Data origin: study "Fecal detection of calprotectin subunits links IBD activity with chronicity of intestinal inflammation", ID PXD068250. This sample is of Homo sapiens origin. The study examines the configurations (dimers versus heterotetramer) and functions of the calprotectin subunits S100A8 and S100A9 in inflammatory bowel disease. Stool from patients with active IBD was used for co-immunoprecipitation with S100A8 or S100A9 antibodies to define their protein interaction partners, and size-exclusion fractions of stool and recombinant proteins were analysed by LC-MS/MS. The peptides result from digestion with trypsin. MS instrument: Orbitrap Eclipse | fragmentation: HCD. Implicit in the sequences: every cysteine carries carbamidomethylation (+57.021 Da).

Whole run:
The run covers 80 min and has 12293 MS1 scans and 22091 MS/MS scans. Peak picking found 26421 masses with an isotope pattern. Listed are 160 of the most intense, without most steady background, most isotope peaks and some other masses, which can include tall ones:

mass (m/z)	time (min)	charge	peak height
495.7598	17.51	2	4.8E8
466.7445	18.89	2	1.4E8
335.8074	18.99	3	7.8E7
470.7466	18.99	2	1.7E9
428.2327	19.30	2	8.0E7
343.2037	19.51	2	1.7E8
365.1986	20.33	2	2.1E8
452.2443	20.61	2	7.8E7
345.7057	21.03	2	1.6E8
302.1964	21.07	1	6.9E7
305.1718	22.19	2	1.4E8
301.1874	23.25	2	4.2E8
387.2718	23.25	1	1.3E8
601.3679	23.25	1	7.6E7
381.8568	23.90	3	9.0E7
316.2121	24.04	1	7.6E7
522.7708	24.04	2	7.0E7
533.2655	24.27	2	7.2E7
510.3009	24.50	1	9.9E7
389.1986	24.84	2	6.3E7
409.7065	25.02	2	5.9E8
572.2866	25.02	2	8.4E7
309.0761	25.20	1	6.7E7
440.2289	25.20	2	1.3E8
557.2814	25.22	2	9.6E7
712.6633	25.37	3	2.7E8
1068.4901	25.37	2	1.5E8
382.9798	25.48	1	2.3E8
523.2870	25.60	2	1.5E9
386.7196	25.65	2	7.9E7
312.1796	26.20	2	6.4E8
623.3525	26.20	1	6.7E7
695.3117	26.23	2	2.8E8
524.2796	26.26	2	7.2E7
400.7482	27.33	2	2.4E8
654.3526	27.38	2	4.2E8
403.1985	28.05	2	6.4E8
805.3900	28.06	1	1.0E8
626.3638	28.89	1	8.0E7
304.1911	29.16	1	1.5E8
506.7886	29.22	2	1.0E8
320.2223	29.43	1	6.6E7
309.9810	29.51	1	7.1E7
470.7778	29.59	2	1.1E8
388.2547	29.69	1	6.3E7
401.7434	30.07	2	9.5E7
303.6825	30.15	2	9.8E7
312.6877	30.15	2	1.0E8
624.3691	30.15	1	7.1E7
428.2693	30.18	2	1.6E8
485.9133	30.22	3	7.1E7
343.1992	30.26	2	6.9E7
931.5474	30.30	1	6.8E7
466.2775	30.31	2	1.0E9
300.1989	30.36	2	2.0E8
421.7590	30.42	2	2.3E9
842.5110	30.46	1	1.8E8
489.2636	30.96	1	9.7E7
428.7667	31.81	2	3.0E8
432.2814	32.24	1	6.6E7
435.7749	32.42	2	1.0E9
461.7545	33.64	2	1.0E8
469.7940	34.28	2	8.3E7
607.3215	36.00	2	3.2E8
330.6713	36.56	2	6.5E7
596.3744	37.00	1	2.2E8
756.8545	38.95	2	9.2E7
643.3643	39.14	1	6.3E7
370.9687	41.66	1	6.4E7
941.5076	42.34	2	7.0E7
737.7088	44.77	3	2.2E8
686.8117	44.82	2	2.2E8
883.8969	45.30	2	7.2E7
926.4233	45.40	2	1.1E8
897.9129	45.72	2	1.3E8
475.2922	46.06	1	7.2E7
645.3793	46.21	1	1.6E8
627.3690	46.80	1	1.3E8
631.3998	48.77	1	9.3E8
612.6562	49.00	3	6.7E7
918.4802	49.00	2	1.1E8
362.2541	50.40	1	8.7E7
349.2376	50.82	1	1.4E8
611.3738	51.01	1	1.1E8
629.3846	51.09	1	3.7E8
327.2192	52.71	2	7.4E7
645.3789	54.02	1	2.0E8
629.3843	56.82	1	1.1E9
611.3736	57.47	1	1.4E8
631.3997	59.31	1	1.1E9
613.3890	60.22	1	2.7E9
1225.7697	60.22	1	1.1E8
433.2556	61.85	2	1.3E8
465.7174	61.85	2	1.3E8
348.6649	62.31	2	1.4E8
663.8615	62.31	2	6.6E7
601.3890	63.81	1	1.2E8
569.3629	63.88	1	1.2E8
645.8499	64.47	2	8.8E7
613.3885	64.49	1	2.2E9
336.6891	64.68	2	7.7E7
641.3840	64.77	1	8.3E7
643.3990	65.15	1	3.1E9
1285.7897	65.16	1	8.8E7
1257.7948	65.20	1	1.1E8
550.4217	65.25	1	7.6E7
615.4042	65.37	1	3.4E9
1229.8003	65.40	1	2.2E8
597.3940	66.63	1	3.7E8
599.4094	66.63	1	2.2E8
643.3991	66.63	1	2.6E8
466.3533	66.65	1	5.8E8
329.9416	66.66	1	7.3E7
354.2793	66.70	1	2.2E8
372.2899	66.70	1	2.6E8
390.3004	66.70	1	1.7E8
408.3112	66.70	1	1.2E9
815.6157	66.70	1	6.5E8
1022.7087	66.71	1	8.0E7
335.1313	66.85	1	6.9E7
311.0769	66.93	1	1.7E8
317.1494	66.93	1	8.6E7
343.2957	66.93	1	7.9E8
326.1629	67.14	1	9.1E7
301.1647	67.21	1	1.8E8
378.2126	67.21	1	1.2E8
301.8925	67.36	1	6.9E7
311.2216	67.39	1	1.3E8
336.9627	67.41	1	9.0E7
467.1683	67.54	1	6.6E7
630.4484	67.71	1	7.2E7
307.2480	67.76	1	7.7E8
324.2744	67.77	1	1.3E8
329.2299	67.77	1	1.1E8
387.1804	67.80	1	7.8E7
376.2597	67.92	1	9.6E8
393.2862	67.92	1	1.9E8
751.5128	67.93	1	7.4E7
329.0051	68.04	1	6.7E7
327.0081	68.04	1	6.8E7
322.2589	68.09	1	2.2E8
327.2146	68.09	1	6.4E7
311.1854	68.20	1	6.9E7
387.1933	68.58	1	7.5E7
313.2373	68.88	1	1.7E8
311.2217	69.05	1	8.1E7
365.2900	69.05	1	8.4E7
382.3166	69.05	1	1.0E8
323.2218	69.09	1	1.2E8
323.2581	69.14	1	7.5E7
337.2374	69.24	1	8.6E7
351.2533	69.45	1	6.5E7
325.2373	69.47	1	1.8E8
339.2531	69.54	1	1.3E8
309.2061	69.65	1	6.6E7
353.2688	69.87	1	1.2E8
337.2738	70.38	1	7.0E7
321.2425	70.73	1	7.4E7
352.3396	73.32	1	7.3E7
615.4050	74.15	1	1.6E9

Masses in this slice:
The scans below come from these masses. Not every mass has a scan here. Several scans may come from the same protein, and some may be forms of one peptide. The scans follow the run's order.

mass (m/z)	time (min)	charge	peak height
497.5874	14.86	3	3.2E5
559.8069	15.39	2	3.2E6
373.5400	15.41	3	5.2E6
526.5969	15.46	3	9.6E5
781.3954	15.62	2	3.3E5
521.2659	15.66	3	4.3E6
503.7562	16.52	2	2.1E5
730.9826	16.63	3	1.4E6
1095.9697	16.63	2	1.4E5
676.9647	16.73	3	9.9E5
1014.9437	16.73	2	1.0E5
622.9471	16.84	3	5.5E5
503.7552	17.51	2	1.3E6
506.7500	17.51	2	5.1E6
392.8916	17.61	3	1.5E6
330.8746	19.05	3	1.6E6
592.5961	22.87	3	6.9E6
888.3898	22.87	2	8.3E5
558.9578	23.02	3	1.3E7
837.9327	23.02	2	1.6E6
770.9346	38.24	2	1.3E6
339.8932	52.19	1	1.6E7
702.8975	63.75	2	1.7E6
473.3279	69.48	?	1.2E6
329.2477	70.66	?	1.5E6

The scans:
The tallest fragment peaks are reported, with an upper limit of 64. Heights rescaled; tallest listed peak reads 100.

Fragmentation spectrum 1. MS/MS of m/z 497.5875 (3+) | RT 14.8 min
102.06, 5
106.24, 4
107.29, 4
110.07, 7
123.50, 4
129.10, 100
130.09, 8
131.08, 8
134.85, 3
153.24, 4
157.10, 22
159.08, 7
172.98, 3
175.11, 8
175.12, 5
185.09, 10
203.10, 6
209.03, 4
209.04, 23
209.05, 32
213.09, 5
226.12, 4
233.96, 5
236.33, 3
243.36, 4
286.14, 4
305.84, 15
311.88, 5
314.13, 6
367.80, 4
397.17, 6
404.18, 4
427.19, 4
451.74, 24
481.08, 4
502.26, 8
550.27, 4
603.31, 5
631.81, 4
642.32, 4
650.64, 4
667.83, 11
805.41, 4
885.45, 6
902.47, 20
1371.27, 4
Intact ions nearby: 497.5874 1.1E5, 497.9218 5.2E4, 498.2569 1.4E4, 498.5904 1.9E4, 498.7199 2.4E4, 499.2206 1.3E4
Assignments: a2 at 129.10 | y8²⁺ at 451.74 | b2 at 157.10 | y8 at 902.47 | y12²⁺ at 667.83 | internal PS at 185.09 | y2²⁺ at 131.08 | y9²⁺ at 502.26 | y1-NH3 at 130.09 | internal TT-CO at 175.11 | internal TT at 203.10 | y11²⁺ at 603.31 | E immonium at 102.06 | b11-NH3²⁺ at 550.27 | b3 at 286.14 | internal PSKQSN at 642.32 | y7 at 805.41
Proposed peptide: GVETTTPSKQSNNK
Conf.: 0.90
From: Immunoglobulin lambda constant 2 (IGLC2, P0DOY2) (or a close relative)

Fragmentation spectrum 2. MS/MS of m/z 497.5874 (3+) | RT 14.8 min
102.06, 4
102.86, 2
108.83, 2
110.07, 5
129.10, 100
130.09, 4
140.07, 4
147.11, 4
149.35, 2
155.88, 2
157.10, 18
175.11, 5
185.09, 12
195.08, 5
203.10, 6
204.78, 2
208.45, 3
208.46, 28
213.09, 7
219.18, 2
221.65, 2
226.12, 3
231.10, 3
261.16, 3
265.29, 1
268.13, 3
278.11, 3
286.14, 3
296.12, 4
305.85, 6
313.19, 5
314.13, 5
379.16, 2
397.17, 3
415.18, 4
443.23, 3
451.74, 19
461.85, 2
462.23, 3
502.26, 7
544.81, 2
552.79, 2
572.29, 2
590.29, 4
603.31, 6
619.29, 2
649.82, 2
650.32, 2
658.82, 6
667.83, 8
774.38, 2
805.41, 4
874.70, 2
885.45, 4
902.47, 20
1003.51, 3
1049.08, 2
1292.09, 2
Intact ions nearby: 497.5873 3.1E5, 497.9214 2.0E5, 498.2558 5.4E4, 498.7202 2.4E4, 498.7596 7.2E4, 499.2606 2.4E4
Same precursor as scan 1 and at about the same time. Recurring here: scan 1's b2, b3, y7, y8, y8²⁺, y9²⁺, y11²⁺ and y12²⁺.
Assignments: a2 at 129.10 | y8 at 902.47 | y8²⁺ at 451.74 | b2 at 157.10 | internal PS at 185.09 | y12²⁺ at 667.83 | y9²⁺ at 502.26 | internal ET-H2O at 213.09 | y12-H2O²⁺ at 658.82 | internal TT at 203.10 | y11²⁺ at 603.31 | internal TT-CO at 175.11 | internal PSK at 313.19 | y5 at 590.29 | E immonium at 102.06 | y8-NH3 at 885.45 | y7 at 805.41 | y1-NH3 at 130.09 | y1 at 147.11 | internal ET at 231.10 | y9 at 1003.51 | b3 at 286.14 | y4 at 462.23 | b3-H2O at 268.13 | y8-NH3²⁺ at 443.23 | y2 at 261.16 | y10²⁺ at 552.79
Proposed peptide: GVETTTPSKQSNNK
Conf.: 0.99
From: Immunoglobulin lambda constant 2 (IGLC2, P0DOY2) (or a close relative)

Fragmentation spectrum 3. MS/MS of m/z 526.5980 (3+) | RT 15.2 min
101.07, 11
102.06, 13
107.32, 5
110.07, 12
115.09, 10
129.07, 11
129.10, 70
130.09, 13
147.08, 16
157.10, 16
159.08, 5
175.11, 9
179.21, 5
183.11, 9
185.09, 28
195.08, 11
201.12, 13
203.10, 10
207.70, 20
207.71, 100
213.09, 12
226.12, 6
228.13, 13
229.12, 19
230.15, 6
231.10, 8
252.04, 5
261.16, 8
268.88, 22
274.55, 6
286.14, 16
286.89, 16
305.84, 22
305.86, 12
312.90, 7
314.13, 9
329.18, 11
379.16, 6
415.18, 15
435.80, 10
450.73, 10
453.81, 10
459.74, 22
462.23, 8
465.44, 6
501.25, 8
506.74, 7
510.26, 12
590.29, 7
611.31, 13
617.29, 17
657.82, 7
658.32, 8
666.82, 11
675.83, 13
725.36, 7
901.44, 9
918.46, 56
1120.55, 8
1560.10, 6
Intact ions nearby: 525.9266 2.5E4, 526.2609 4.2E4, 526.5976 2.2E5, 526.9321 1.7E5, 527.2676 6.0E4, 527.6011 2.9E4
Against scan 2, the neutral mass is about 87.03 Da heavier. Shared peaks include that scan's y2, y4 and y5.
Assignments: y1-H2O at 129.10 | y8 at 918.46 | y8²⁺ at 459.74 | internal GVE at 286.14 | y12²⁺ at 675.83 | y11²⁺ at 611.31 | E immonium at 102.06 | y1-NH3 at 130.09 | b3 at 228.13 | y9²⁺ at 510.26 | internal P[+15.9949]SK at 329.18 | y12-H2O²⁺ at 666.82 | a2 at 101.07 | b2 at 129.07 | y8-H2O²⁺ at 450.73 | y8-NH3 at 901.44 | y2 at 261.16 | y9-H2O²⁺ at 501.25 | y10 at 1120.55 | internal P[+15.9949]SKQSN at 658.32 | y4 at 462.23 | y5 at 590.29 | y13²⁺ at 725.36
Proposed peptide: AGVETTTP[+15.9949]SKQSNNK
Conf.: 0.75
Not ruled out: other, probability 0.25
From: Immunoglobulin lambda constant 2 (IGLC2, P0DOY2) (or a close relative), if the peptide is right

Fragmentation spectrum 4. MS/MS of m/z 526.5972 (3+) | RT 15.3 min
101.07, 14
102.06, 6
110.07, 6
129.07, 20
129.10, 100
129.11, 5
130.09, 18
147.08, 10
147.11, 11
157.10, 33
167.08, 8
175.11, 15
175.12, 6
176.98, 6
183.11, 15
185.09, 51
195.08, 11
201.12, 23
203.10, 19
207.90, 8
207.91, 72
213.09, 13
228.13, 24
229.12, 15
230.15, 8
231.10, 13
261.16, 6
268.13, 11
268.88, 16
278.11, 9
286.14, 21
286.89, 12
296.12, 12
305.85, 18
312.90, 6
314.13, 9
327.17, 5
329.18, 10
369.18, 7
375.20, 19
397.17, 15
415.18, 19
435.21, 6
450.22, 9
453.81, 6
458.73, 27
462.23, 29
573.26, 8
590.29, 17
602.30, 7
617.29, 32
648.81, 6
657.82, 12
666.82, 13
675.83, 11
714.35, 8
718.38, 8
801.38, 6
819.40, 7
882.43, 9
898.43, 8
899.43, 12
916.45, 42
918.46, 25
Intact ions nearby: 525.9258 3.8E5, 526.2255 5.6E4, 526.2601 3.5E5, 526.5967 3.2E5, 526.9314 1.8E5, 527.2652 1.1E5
Relative to scan 2, this peptide measures about 87.03 Da heavier. Recurring here: scan 2's y1, y2, y4 and y5.
Assignments: y1-H2O at 129.10 | y4 at 462.23 | y8 at 918.46 | b3 at 228.13 | internal GVE at 286.14 | b2 at 129.07 | y3 at 375.20 | y1-NH3 at 130.09 | y5 at 590.29 | a2 at 101.07 | y12-H2O²⁺ at 666.82 | y1 at 147.11 | y12²⁺ at 675.83 | internal GVE-H2O at 268.13 | internal P[+15.9949]SK at 329.18 | y6 at 718.38 | y5-NH3 at 573.26 | b12²⁺ at 602.30 | E immonium at 102.06 | y2 at 261.16
Proposed peptide: AGVETTTP[+15.9949]SKQSNNK
Conf.: 0.75
Not ruled out: other, probability 0.25
From: Immunoglobulin lambda constant 2 (IGLC2, P0DOY2) (or a close relative), if the peptide is right

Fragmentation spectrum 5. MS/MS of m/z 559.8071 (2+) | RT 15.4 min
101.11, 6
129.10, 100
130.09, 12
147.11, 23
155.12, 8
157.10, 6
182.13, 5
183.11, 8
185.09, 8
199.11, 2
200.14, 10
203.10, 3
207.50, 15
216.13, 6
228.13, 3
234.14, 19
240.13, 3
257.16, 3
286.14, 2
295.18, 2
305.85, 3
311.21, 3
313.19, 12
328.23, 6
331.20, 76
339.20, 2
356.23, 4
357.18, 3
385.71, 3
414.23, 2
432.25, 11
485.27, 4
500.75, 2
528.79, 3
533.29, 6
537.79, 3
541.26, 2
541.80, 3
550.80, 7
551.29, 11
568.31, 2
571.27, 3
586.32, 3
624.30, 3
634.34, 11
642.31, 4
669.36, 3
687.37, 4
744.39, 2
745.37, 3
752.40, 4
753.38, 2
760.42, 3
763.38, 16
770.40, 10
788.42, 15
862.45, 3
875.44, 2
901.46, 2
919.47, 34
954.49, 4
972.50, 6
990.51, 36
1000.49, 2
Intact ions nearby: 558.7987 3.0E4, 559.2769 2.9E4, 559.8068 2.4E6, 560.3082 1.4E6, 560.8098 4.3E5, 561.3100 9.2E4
Assignments: y1-H2O at 129.10 | y3 at 331.20 | y10 at 990.51 | y9 at 919.47 | y1 at 147.11 | y2 at 234.14 | y7 at 763.38 | b8 at 788.42 | y1-NH3 at 130.09 | y3-H2O at 313.19 | y4 at 432.25 | parent-NH3²⁺ at 551.29 | y6 at 634.34 | b8-H2O at 770.40 | b2 at 200.14 | b2-NH3 at 183.11 | internal PS at 185.09 | parent-H2O²⁺ at 550.80 | b10 at 972.50 | a1 at 101.11 | internal GV at 157.10 | y5 at 533.29 | a4 at 328.23 | y2-H2O at 216.13 | b2-H2O at 182.13 | b5 at 485.27 | b10-H2O at 954.49 | b7 at 687.37 | b4 at 356.23 | y8 at 862.45 | b7-H2O at 669.36 | b6 at 586.32 | b8-H2O²⁺ at 385.71 | a8 at 760.42 | y7-H2O at 745.37 | internal AGVE at 357.18 | internal TT at 203.10 | b3-NH3 at 240.13 | internal AGV at 228.13 | b3 at 257.16 | y4-H2O at 414.23 | b4-NH3 at 339.20 | internal TP at 199.11 | internal GVE at 286.14 | b6-H2O at 568.31 | y9-H2O at 901.46
Proposed peptide: KAGVETTTPSK
Conf.: 0.99
From: Immunoglobulin lambda constant 2 (IGLC2, P0DOY2) (or a close relative)

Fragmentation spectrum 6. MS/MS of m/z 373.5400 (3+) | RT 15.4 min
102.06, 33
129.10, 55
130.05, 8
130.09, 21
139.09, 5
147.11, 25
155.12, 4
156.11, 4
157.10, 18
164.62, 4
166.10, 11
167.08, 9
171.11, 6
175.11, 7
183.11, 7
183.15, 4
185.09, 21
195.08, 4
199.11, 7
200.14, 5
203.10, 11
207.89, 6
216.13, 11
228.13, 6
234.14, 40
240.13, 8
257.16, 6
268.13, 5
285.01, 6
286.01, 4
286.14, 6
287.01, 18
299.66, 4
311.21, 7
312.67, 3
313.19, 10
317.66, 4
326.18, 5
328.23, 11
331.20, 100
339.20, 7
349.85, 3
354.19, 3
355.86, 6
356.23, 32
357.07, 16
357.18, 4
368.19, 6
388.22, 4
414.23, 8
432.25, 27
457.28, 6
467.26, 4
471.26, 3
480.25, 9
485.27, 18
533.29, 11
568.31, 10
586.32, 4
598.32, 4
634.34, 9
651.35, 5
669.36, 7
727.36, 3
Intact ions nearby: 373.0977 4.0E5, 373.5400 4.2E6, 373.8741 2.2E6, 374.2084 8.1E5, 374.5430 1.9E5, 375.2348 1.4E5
Same neutral mass as scan 5, in a different charge state and at about the same time. The peaks in common include scan 5's b5, b6, y1, y2, y3, y4, y5 and y6.
Assignments: y3 at 331.20 | y1-H2O at 129.10 | y2 at 234.14 | E immonium at 102.06 | b4 at 356.23 | y4 at 432.25 | y1 at 147.11 | internal PS at 185.09 | y1-NH3 at 130.09 | y3-H2O²⁺ at 157.10 | b5 at 485.27 | internal TT at 203.10 | y3²⁺ at 166.10 | y5 at 533.29 | y2-H2O at 216.13 | a4 at 328.23 | b6-H2O at 568.31 | y3-H2O at 313.19 | internal PS-H2O at 167.08 | y6 at 634.34 | b3-NH3 at 240.13 | y4-H2O at 414.23 | b4-NH3 at 339.20 | internal TT-CO at 175.11 | b7-H2O at 669.36 | b2-NH3 at 183.11 | internal TP at 199.11 | a5 at 457.28 | internal TP-CO at 171.11 | internal GVE at 286.14 | internal AGV at 228.13 | b3 at 257.16 | internal GVE-H2O at 268.13 | b2 at 200.14 | b6 at 586.32 | internal AGVE at 357.18 | b5-H2O at 467.26
Proposed peptide: KAGVETTTPSK
Conf.: 0.99
From: Immunoglobulin lambda constant 2 (IGLC2, P0DOY2) (or a close relative)

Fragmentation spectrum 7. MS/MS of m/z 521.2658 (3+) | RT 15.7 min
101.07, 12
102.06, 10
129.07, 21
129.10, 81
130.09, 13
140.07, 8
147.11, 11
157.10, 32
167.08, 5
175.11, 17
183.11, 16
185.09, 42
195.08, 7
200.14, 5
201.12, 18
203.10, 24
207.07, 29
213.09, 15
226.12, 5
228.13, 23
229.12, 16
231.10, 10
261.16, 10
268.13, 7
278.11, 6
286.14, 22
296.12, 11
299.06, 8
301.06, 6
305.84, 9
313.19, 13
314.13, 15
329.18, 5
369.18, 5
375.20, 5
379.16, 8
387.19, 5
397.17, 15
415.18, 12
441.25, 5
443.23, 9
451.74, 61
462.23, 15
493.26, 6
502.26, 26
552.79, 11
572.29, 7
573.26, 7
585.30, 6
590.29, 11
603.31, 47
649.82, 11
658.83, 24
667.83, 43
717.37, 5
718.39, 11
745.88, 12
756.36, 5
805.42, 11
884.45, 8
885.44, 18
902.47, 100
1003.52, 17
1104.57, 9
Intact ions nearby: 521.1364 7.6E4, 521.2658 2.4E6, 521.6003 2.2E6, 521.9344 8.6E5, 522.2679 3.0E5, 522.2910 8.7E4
Against scan 1, this peptide measures about 71.03 Da heavier. Recurring here: that scan's y7, y8, y8²⁺, y9²⁺, y11²⁺ and y12²⁺. Moved by the same mass: that scan's b2 to 228.13 (b3 here).
Assignments: y8 at 902.47 | y1-H2O at 129.10 | y8²⁺ at 451.74 | y11²⁺ at 603.31 | y12²⁺ at 667.83 | internal PS at 185.09 | internal GV at 157.10 | y9²⁺ at 502.26 | y12-H2O²⁺ at 658.83 | internal TT at 203.10 | b3 at 228.13 | internal GVE at 286.14 | b2 at 129.07 | y8-NH3 at 885.44 | internal VE-CO at 201.12 | y9 at 1003.52 | internal TT-CO at 175.11 | internal VE at 229.12 | internal ET-H2O at 213.09 | y4 at 462.23 | internal PSK at 313.19 | y1-NH3 at 130.09 | a2 at 101.07 | y14²⁺ at 745.88 | y5 at 590.29 | y10²⁺ at 552.79 | y1 at 147.11 | y6 at 718.39 | y7 at 805.42 | y2 at 261.16 | internal ET at 231.10 | E immonium at 102.06 | y8-NH3²⁺ at 443.23 | y10 at 1104.57 | y8-H2O at 884.45 | internal GVE-H2O at 268.13 | y5-NH3 at 573.26 | b12-H2O²⁺ at 585.30 | y9-H2O²⁺ at 493.26 | y13²⁺ at 717.37 | internal PSKQ at 441.25 | y3 at 375.20 | internal GVET at 387.19 | internal PS-H2O at 167.08 | a3 at 200.14
Proposed peptide: AGVETTTPSKQSNNK
Conf.: 0.99
From: Immunoglobulin lambda constant 2 (IGLC2, P0DOY2) (or a close relative)

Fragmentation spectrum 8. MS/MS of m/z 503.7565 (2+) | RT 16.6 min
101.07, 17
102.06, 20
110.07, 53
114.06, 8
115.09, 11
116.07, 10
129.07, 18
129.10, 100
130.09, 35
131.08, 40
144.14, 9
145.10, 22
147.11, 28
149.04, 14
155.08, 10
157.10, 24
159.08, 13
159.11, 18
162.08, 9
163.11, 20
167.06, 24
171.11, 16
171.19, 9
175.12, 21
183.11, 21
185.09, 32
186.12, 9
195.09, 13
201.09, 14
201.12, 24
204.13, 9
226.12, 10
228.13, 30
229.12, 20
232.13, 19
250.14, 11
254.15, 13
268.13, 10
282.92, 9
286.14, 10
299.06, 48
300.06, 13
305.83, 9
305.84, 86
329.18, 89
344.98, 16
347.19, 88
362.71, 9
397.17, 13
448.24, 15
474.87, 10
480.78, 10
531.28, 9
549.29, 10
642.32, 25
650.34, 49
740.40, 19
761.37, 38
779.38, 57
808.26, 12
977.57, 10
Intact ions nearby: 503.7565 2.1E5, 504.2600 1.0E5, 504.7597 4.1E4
Relative to scan 7, this peptide measures about 555.28 Da lighter. Recurring here: scan 7's b2, b3 and y1. Shifted by that mass: scan 7's y8 to 347.19 (y3 here), y9 to 448.24 (y4 here), y10 to 549.29 (y5 here).
Assignments: y1-H2O at 129.10 | y3-H2O at 329.18 | y3 at 347.19 | y7 at 779.38 | y6 at 650.34 | y7-H2O at 761.37 | y1-NH3 at 130.09 | b3 at 228.13 | y1 at 147.11 | E immonium at 102.06 | b2 at 129.07 | a2 at 101.07 | y4 at 448.24 | y5 at 549.29 | internal GVE-H2O at 268.13 | internal GVE at 286.14 | y5-H2O at 531.28
Proposed peptide: AGVETTTP[+15.9949]SK
Conf.: 0.50
Not ruled out: other, probability 0.50
From: Immunoglobulin lambda constant 2 (IGLC2, P0DOY2) (or a close relative), if the peptide is right

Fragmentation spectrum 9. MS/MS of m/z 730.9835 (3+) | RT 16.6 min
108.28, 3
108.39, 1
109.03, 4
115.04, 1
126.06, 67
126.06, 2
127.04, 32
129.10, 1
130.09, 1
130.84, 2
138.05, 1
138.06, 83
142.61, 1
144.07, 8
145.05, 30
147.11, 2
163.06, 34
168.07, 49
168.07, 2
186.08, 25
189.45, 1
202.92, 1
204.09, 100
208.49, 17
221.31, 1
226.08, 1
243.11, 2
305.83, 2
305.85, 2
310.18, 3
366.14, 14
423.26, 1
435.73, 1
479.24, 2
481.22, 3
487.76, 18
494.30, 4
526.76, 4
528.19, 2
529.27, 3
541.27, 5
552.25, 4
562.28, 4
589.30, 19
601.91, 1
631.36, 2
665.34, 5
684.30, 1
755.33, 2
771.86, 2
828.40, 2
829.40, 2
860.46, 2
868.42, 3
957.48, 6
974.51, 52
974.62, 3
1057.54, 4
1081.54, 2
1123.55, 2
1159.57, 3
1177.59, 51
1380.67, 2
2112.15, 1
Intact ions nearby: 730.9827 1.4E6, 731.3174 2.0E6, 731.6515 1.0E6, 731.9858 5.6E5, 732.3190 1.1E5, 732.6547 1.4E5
Assignments: oxonium HexNAc at 204.09 | oxonium HexNAc fragment at 138.06 | Y0 at 974.51 | Y1 at 1177.59 | oxonium HexNAc-2H2O at 168.07 | oxonium HexNAc-H2O at 186.08 | Y1²⁺ at 589.30 | Y0²⁺ at 487.76 | oxonium HexHexNAc at 366.14 | oxonium HexNAc fragment at 144.07 | b6 at 665.34 | b5 at 552.25 | y4 at 494.30 | y2 at 310.18 | b4 at 481.22 | y1 at 147.11 | y5 at 631.36 | oxonium Hex2HexNAc at 528.19 | b2 at 243.11 | Y2 at 1380.67 | b7 iso1 at 829.40 | b7 at 828.40 | Y3²⁺ at 771.86 | y7 at 860.46 | y1-H2O at 129.10 | b2-NH3 at 226.08 | y3 at 423.26 | y1-NH3 at 130.09
Proposed peptide: N[+1216.4229]QTHAIYK
Conf.: 0.90
From: Pancreatic secretory granule membrane major glycoprotein GP2 (GP2, P55259)

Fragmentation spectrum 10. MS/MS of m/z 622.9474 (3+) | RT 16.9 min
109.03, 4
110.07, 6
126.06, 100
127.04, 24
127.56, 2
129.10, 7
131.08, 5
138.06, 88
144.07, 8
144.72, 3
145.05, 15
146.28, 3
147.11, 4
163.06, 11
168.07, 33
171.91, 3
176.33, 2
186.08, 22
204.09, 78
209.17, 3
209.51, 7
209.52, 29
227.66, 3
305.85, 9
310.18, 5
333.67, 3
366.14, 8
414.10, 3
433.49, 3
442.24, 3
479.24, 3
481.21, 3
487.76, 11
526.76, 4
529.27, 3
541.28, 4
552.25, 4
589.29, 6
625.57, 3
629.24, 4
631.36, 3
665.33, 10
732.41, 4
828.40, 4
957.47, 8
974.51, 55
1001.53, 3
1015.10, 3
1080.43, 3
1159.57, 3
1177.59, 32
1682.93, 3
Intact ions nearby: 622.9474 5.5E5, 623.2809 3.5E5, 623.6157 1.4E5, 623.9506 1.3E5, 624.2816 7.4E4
Assignments: oxonium HexNAc fragment at 138.06 | oxonium HexNAc at 204.09 | Y0 at 974.51 | oxonium HexNAc-2H2O at 168.07 | Y1 at 1177.59 | oxonium HexNAc-H2O at 186.08 | Y0²⁺ at 487.76 | b6 at 665.33 | oxonium HexNAc fragment at 144.07 | oxonium HexHexNAc at 366.14 | y1-H2O at 129.10 | Y1²⁺ at 589.29 | H immonium at 110.07 | y2 at 310.18 | y1 at 147.11 | b5 at 552.25 | y6 at 732.41 | b7 at 828.40 | b4 at 481.21 | y5 at 631.36
Proposed peptide: N[+892.3172]QTHAIYK
Conf.: 0.90
From: Pancreatic secretory granule membrane major glycoprotein GP2 (GP2, P55259)

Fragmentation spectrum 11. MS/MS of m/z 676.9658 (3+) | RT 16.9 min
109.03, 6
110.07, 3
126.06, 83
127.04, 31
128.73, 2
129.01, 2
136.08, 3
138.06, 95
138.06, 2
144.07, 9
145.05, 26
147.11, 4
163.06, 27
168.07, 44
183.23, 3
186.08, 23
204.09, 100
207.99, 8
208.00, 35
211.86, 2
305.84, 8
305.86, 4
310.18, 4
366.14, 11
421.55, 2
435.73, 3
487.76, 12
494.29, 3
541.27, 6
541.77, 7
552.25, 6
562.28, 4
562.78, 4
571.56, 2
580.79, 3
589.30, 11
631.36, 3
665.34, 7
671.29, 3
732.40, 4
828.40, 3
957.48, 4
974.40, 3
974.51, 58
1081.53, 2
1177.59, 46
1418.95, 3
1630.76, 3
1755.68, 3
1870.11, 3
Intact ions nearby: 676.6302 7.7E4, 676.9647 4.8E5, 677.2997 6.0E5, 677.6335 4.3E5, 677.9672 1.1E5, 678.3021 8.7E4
Assignments: oxonium HexNAc at 204.09 | oxonium HexNAc fragment at 138.06 | Y0 at 974.51 | Y1 at 1177.59 | oxonium HexNAc-2H2O at 168.07 | oxonium HexNAc-H2O at 186.08 | Y0²⁺ at 487.76 | oxonium HexHexNAc at 366.14 | Y1²⁺ at 589.30 | oxonium HexNAc fragment at 144.07 | b6 at 665.34 | b5 at 552.25 | y2 at 310.18 | y6 at 732.40 | y1 at 147.11 | y5 at 631.36 | b7 at 828.40 | H immonium at 110.07 | Y immonium at 136.08 | y4 at 494.29
Proposed peptide: N[+1054.3700]QTHAIYK
Conf.: 0.90
From: Pancreatic secretory granule membrane major glycoprotein GP2 (GP2, P55259)

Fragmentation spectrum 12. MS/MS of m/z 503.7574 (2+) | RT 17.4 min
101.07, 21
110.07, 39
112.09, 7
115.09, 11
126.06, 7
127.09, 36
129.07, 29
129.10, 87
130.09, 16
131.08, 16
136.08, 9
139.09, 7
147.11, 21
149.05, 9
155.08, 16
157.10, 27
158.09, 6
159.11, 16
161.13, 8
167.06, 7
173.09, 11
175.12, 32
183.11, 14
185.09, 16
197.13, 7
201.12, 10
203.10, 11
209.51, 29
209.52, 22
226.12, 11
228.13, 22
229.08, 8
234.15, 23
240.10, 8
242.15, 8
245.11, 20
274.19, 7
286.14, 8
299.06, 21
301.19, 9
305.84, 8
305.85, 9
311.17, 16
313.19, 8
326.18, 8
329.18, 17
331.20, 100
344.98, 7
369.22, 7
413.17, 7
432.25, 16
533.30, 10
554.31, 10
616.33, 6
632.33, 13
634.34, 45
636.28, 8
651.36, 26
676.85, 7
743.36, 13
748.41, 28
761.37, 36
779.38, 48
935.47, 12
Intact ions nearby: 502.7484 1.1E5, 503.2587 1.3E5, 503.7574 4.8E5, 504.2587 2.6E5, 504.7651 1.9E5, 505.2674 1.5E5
Assignments: nothing assigned
Proposed peptide: no reliable match

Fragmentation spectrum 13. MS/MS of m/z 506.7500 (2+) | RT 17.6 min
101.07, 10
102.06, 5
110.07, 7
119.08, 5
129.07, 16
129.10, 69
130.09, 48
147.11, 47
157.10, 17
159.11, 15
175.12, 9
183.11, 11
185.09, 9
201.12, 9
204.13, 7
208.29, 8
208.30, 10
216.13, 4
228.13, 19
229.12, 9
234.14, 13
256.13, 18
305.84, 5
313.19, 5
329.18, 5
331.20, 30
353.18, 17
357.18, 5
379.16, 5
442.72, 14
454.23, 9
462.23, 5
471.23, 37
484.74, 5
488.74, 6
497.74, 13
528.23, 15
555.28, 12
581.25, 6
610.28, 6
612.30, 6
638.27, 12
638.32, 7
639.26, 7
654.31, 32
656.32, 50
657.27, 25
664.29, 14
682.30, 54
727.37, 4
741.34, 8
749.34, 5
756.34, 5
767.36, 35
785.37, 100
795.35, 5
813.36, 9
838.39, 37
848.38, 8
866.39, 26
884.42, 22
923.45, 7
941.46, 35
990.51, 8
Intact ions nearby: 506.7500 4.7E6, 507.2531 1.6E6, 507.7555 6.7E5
Assignments: nothing assigned
Proposed peptide: unassigned

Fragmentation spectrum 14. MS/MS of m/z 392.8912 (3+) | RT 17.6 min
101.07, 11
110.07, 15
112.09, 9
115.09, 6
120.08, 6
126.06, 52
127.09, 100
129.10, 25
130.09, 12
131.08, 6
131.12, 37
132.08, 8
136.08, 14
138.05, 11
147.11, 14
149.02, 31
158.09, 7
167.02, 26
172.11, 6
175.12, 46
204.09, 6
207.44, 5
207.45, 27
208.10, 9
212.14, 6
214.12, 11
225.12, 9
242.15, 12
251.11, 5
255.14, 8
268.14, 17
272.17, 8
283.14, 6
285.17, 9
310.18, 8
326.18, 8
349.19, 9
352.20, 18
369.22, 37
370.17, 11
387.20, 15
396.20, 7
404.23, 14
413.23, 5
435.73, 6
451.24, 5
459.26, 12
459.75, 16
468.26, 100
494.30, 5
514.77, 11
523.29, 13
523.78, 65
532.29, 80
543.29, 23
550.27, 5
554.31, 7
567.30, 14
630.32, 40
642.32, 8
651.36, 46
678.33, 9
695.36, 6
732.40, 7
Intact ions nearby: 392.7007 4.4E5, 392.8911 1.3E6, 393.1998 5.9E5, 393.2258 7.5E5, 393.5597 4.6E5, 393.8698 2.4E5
Assignments: y8²⁺ at 468.26 | y9²⁺ at 532.29 | y9-NH3²⁺ at 523.78 | y6 at 651.36 | y1 at 175.12 | y3 at 369.22 | b3-H2O at 352.20 | y8-NH3²⁺ at 459.75 | y7²⁺ at 404.23 | b2 at 242.15 | Q immonium at 101.07 | R-NH3 immonium at 112.09 | internal QR at 285.17 | b2-NH3 at 225.12 | y2-NH3 at 255.14 | y6²⁺ at 326.18 | y2 at 272.17 | y5 at 554.31 | y1-NH3 at 158.09 | internal PGQ at 283.14 | internal QQR at 413.23
Proposed peptide: LQQRPGQPPR
Conf.: 0.99
From: Probable non-functional immunoglobulin kappa variable 2D-24 (IGKV2D-24, A0A075B6R9) (or a close relative)

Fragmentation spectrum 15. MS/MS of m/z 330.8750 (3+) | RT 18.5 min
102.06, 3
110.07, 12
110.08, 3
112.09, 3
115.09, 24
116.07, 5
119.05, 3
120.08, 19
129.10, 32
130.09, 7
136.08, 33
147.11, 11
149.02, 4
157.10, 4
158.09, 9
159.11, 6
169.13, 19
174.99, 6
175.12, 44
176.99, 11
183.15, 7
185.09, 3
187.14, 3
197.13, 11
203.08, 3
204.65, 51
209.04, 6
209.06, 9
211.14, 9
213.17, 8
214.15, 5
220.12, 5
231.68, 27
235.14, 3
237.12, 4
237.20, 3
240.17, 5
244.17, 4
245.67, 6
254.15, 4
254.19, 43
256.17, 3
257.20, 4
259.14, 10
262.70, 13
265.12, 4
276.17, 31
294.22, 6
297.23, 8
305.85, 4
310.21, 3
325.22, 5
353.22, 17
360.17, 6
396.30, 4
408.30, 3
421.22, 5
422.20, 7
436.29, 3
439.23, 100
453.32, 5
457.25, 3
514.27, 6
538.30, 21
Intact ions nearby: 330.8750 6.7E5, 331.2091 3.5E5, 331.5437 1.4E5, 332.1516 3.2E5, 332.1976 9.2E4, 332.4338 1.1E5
Assignments: y3 at 439.23 | y1 at 175.12 | Y immonium at 136.08 | b2²⁺ at 129.10 | y2 at 276.17 | y4 at 538.30 | internal PV-CO at 169.13 | internal PV at 197.13 | y2-NH3 at 259.14 | y1-NH3 at 158.09 | y3-NH3 at 422.20 | b4 at 453.32 | internal KPV at 325.22 | y3²⁺ at 220.12 | y3-H2O at 421.22 | b2-NH3 at 240.17 | b2 at 257.20 | internal YT at 265.12 | internal YT-CO at 237.12 | b4-NH3 at 436.29 | R-NH3 immonium at 112.09
Proposed peptide: KKPVVYTR
Conf.: 0.99
From: Chymotrypsin-C (CTRC, Q99895)

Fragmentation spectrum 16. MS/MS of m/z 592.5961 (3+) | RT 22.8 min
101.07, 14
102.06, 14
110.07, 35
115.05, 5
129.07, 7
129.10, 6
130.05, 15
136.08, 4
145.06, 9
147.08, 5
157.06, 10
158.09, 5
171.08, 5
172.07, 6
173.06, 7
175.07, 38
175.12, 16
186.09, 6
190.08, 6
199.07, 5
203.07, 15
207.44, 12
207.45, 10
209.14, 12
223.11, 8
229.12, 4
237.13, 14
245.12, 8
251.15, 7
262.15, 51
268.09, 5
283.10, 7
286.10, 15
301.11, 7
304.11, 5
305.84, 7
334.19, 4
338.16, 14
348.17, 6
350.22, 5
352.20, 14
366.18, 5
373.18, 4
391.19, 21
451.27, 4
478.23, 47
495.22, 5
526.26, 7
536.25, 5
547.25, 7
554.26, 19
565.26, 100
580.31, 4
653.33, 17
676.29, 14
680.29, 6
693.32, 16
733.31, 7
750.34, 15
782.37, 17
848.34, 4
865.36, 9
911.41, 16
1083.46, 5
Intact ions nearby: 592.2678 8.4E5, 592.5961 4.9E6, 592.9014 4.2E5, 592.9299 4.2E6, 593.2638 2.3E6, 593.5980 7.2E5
Assignments: y5 at 565.26 | y2 at 262.15 | y4 at 478.23 | a2 at 175.07 | H immonium at 110.07 | y3 at 391.19 | b5 at 554.26 | b6 at 653.33 | b7 at 782.37 | b8 at 911.41 | y6 at 693.32 | y1 at 175.12 | b3-H2O at 286.10 | y7 at 750.34 | b2 at 203.07 | internal TIH at 352.20 | internal HV at 237.13 | y6-NH3 at 676.29 | E immonium at 102.06 | Q immonium at 101.07 | y6-H2O²⁺ at 338.16 | internal HV-CO at 209.14 | internal N[+0.9840]G-CO at 145.06 | y8 at 865.36 | y2-NH3 at 245.12 | y7-NH3 at 733.31 | internal N[+0.9840]GQ at 301.11 | a5 at 526.26 | y5-H2O at 547.25 | internal IH at 251.15 | internal N[+0.9840]G at 173.06 | y12²⁺ at 680.29 | internal GQ at 186.09 | internal HVE-H2O at 348.17 | internal HVE at 366.18 | b10 at 1083.46 | b5-H2O at 536.25 | internal IHV at 350.22 | internal HVEE at 495.22 | b3 at 304.11 | y1-NH3 at 158.09 | y8-NH3 at 848.34 | internal VE at 229.12 | y3-H2O at 373.18 | internal TIHV at 451.27 | internal TIH-H2O at 334.19
Proposed peptide: DSTIHVEEN[+0.9840]GQSSESR
Conf.: 0.99
From: Pancreatic secretory granule membrane major glycoprotein GP2 (GP2, P55259)

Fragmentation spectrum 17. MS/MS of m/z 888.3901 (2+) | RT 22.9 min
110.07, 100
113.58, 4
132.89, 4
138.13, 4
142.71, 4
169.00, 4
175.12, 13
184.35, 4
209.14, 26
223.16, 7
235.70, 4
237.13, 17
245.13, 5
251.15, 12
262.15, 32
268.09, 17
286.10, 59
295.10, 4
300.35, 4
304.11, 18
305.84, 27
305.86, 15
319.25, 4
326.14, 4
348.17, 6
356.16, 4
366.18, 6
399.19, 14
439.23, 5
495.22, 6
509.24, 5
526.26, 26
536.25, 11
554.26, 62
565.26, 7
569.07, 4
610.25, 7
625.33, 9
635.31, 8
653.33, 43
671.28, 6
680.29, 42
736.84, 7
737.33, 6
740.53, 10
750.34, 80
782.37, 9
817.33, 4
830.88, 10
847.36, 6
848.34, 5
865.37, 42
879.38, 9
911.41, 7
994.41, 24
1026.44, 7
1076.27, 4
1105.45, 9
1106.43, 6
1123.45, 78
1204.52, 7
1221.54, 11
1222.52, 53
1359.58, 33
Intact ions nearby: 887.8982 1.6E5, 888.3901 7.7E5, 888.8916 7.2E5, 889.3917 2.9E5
Same neutral mass as scan 16, in a different charge state and at about the same time. Recurring here: scan 16's b7, b8, y1, y2, y5, y7, y8 and y12²⁺.
Assignments: H immonium at 110.07 | y7 at 750.34 | y10 at 1123.45 | b5 at 554.26 | b3-H2O at 286.10 | y11 at 1222.52 | b6 at 653.33 | y8 at 865.37 | y12²⁺ at 680.29 | y12 at 1359.58 | y2 at 262.15 | a5 at 526.26 | internal HV-CO at 209.14 | y9 at 994.41 | b3 at 304.11 | internal HV at 237.13 | b4-H2O at 399.19 | y1 at 175.12 | internal IH at 251.15 | b5-H2O at 536.25 | y15²⁺ at 830.88 | parent-H2O²⁺ at 879.38 | b7 at 782.37 | y10-H2O at 1105.45 | a6 at 625.33 | b6-H2O at 635.31 | b8 at 911.41 | y5 at 565.26 | b9 at 1026.44 | y11-H2O at 1204.52 | y13²⁺ at 736.84 | internal IH-CO at 223.16 | y8-H2O at 847.36 | internal HVEE at 495.22 | y10-NH3 at 1106.43 | y12-H2O²⁺ at 671.28 | internal HVE at 366.18 | internal HVE-H2O at 348.17 | y8-NH3 at 848.34 | internal STIH at 439.23 | y2-NH3 at 245.13
Proposed peptide: DSTIHVEEN[+0.9840]GQSSESR
Conf.: 0.99
From: Pancreatic secretory granule membrane major glycoprotein GP2 (GP2, P55259)

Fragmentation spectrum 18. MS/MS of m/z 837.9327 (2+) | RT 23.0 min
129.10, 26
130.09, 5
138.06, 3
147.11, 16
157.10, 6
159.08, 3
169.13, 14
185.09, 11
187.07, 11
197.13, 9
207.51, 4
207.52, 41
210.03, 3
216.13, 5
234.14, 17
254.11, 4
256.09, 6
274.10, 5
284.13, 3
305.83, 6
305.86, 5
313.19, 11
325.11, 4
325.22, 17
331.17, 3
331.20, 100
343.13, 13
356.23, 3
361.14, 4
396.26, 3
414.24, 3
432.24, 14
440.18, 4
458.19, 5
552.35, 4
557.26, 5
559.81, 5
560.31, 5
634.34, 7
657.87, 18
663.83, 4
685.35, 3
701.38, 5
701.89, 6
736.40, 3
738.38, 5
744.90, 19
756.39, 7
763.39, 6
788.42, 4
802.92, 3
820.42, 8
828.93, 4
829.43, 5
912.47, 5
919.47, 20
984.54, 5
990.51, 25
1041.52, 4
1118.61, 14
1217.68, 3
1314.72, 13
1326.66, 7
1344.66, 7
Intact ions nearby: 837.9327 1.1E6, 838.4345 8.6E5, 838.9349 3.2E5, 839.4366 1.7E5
Relative to scan 5, the neutral mass is about 556.25 Da heavier. Recurring here: scan 5's y1, y2, y3, y4, y6, y7, y9 and y10. Shifted by that mass: scan 5's b2 to 756.39 (b8 here), b4 to 912.47 (b10 here), b5 to 1041.52 (b11 here), b8 to 1344.66 (b14 here).
Assignments: y3 at 331.20 | y1-H2O at 129.10 | y10 at 990.51 | y9 at 919.47 | y15²⁺ at 744.90 | y13²⁺ at 657.87 | y2 at 234.14 | internal PVK at 325.22 | y1 at 147.11 | internal PV-CO at 169.13 | y11 at 1118.61 | y4 at 432.24 | y13 at 1314.72 | b4-H2O at 343.13 | b2 at 187.07 | internal SP at 185.09 | y3-H2O at 313.19 | internal PV at 197.13 | b8 at 756.39 | y6 at 634.34 | b14 at 1344.66 | b14-H2O at 1326.66 | y14²⁺ iso1 at 701.89 | y7 at 763.39 | b3-H2O at 256.09 | internal GV at 157.10 | y11²⁺ iso1 at 560.31 | y14²⁺ at 701.38 | y1-NH3 at 130.09 | y2-H2O at 216.13 | b3 at 274.10 | b6 at 557.26 | y11²⁺ at 559.81 | b5 at 458.19 | parent-H2O²⁺ iso1 at 829.43 | b8-H2O at 738.38 | b10 at 912.47 | internal PVKAGV at 552.35 | b5-H2O at 440.18 | b4 at 361.14 | b11 at 1041.52 | parent-H2O²⁺ at 828.93 | b14-H2O²⁺ at 663.83 | b7 at 685.35 | internal PVKA at 396.26 | a2 at 159.08 | y12 at 1217.68 | y4-H2O at 414.24 | internal VKAG at 356.23
Proposed peptide: ADSSPVKAGVETTTPSK
Conf.: 0.99
From: Immunoglobulin lambda constant 2 (IGLC2, P0DOY2) (or a close relative)

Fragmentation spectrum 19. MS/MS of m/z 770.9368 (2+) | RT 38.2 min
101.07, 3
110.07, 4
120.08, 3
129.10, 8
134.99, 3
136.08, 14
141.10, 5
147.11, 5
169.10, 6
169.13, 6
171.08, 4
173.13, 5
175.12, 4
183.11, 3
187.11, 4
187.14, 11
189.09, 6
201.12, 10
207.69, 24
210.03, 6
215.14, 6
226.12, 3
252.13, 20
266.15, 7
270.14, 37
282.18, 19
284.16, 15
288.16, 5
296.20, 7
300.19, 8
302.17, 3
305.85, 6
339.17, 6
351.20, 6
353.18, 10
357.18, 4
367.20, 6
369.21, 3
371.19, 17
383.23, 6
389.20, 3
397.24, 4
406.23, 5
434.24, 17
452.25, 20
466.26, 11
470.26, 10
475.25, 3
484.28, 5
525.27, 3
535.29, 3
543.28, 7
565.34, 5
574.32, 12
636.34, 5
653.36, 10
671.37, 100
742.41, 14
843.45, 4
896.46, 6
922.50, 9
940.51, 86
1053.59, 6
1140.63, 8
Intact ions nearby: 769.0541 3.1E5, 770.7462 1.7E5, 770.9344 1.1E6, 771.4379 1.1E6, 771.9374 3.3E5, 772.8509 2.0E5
Assignments: y7 at 671.37 | y10 at 940.51 | b3-H2O at 270.14 | internal STI-H2O at 284.16 | y8 at 742.41 | y6 at 574.32 | internal TI-CO at 187.14 | y7-H2O at 653.36 | internal IS at 201.12 | b5-H2O at 470.26 | y10-H2O at 922.50 | y1-H2O at 129.10 | y12 at 1140.63 | internal APP at 266.15 | y11 at 1053.59 | b4-H2O at 383.23 | internal TI at 215.14 | b2-H2O at 169.10 | internal PTAP at 367.20 | internal ST at 189.09 | y4 at 406.23 | b3 at 288.16 | y1 at 147.11 | internal IS-CO at 173.13 | y9 at 843.45 | b2 at 187.11 | internal ST-H2O at 171.08 | internal IS-H2O at 183.11 | internal STI at 302.17 | internal PTAPPA at 535.29 | y4-NH3 at 389.20 | internal PPATGT at 525.27
Proposed peptide: VSTISLPTAPPATGTK
Conf.: 0.99
From: Serine protease 1 (PRSS1, P07477)

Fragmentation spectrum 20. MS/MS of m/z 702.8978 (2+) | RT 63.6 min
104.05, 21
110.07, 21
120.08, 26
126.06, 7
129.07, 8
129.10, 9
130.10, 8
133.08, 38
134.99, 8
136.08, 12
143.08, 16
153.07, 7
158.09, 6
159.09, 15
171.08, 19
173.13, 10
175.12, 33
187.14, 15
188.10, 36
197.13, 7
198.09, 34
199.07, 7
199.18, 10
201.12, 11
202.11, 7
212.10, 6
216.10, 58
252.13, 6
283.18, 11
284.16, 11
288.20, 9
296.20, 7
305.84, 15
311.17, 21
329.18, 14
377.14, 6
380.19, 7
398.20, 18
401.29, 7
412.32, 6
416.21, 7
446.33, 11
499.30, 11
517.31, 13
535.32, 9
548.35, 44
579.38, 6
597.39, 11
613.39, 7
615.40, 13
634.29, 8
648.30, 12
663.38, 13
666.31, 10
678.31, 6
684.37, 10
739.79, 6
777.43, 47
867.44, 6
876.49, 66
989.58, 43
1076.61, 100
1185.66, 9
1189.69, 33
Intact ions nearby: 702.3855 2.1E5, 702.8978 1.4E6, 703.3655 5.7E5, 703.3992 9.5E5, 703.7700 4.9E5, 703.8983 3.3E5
Assignments: y9 at 1076.61 | y7 at 876.49 | b2 at 216.10 | y6 at 777.43 | y4 at 548.35 | y8 at 989.58 | a2 at 188.10 | b2-H2O at 198.09 | y1 at 175.12 | y10 at 1189.69 | F immonium at 120.08 | b3-H2O at 311.17 | b4-H2O at 398.20 | b3 at 329.18 | y5 at 663.38 | internal LS at 201.12 | internal LS-CO at 173.13 | y2 at 288.20 | y3 at 401.29 | b2-NH3 at 199.07 | b4 at 416.21 | y1-NH3 at 158.09 | internal NDF at 377.14
Proposed peptide: NTLSLVNDFIIR
Conf.: 0.99
From: Pancreatic secretory granule membrane major glycoprotein GP2 (GP2, P55259)

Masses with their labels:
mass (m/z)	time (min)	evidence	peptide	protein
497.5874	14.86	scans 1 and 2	GVETTTPSKQSNNK	IGLC2 (or a close relative)
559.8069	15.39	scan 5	KAGVETTTPSK	IGLC2 (or a close relative)
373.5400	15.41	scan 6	KAGVETTTPSK	IGLC2 (or a close relative)
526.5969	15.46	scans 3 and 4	AGVETTTP[+15.9949]SKQSNNK (uncertain)	IGLC2 (or a close relative), if the peptide is right
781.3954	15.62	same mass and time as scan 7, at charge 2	AGVETTTPSKQSNNK	IGLC2 (or a close relative)
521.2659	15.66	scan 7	AGVETTTPSKQSNNK	IGLC2 (or a close relative)
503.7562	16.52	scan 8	AGVETTTP[+15.9949]SK (uncertain)	IGLC2 (or a close relative), if the peptide is right
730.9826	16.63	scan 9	N[+1216.4229]QTHAIYK	GP2
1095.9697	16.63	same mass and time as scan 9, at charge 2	N[+1216.4229]QTHAIYK	GP2
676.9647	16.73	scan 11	N[+1054.3700]QTHAIYK	GP2
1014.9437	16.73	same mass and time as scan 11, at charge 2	N[+1054.3700]QTHAIYK	GP2
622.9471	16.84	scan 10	N[+892.3172]QTHAIYK	GP2
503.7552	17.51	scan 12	unlabelled	-
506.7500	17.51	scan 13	unlabelled	-
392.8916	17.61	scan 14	LQQRPGQPPR	IGKV2D-24 (or a close relative)
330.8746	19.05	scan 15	KKPVVYTR	CTRC
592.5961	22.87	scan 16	DSTIHVEEN[+0.9840]GQSSESR	GP2
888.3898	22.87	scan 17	DSTIHVEEN[+0.9840]GQSSESR	GP2
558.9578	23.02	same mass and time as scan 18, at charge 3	ADSSPVKAGVETTTPSK	IGLC2 (or a close relative)
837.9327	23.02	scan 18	ADSSPVKAGVETTTPSK	IGLC2 (or a close relative)
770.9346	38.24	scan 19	VSTISLPTAPPATGTK	PRSS1
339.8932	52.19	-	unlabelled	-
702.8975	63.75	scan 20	NTLSLVNDFIIR	GP2
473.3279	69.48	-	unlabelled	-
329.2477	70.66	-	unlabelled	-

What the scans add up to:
- Scans 1, 2, 5, 6, 7 and 18: 4 peptides of Immunoglobulin lambda constant 2 (IGLC2, P0DOY2). These scans cover residues 44-65 of its 106 residues. Each could also come from a close relative. Scans 3, 4 and 8 may belong here too.
- Scans 9, 10, 11, 16, 17 and 20: 3 peptides of Pancreatic secretory granule membrane major glycoprotein GP2 (GP2, P55259). These scans cover residues 291-310 and 427-442 of its 537 residues.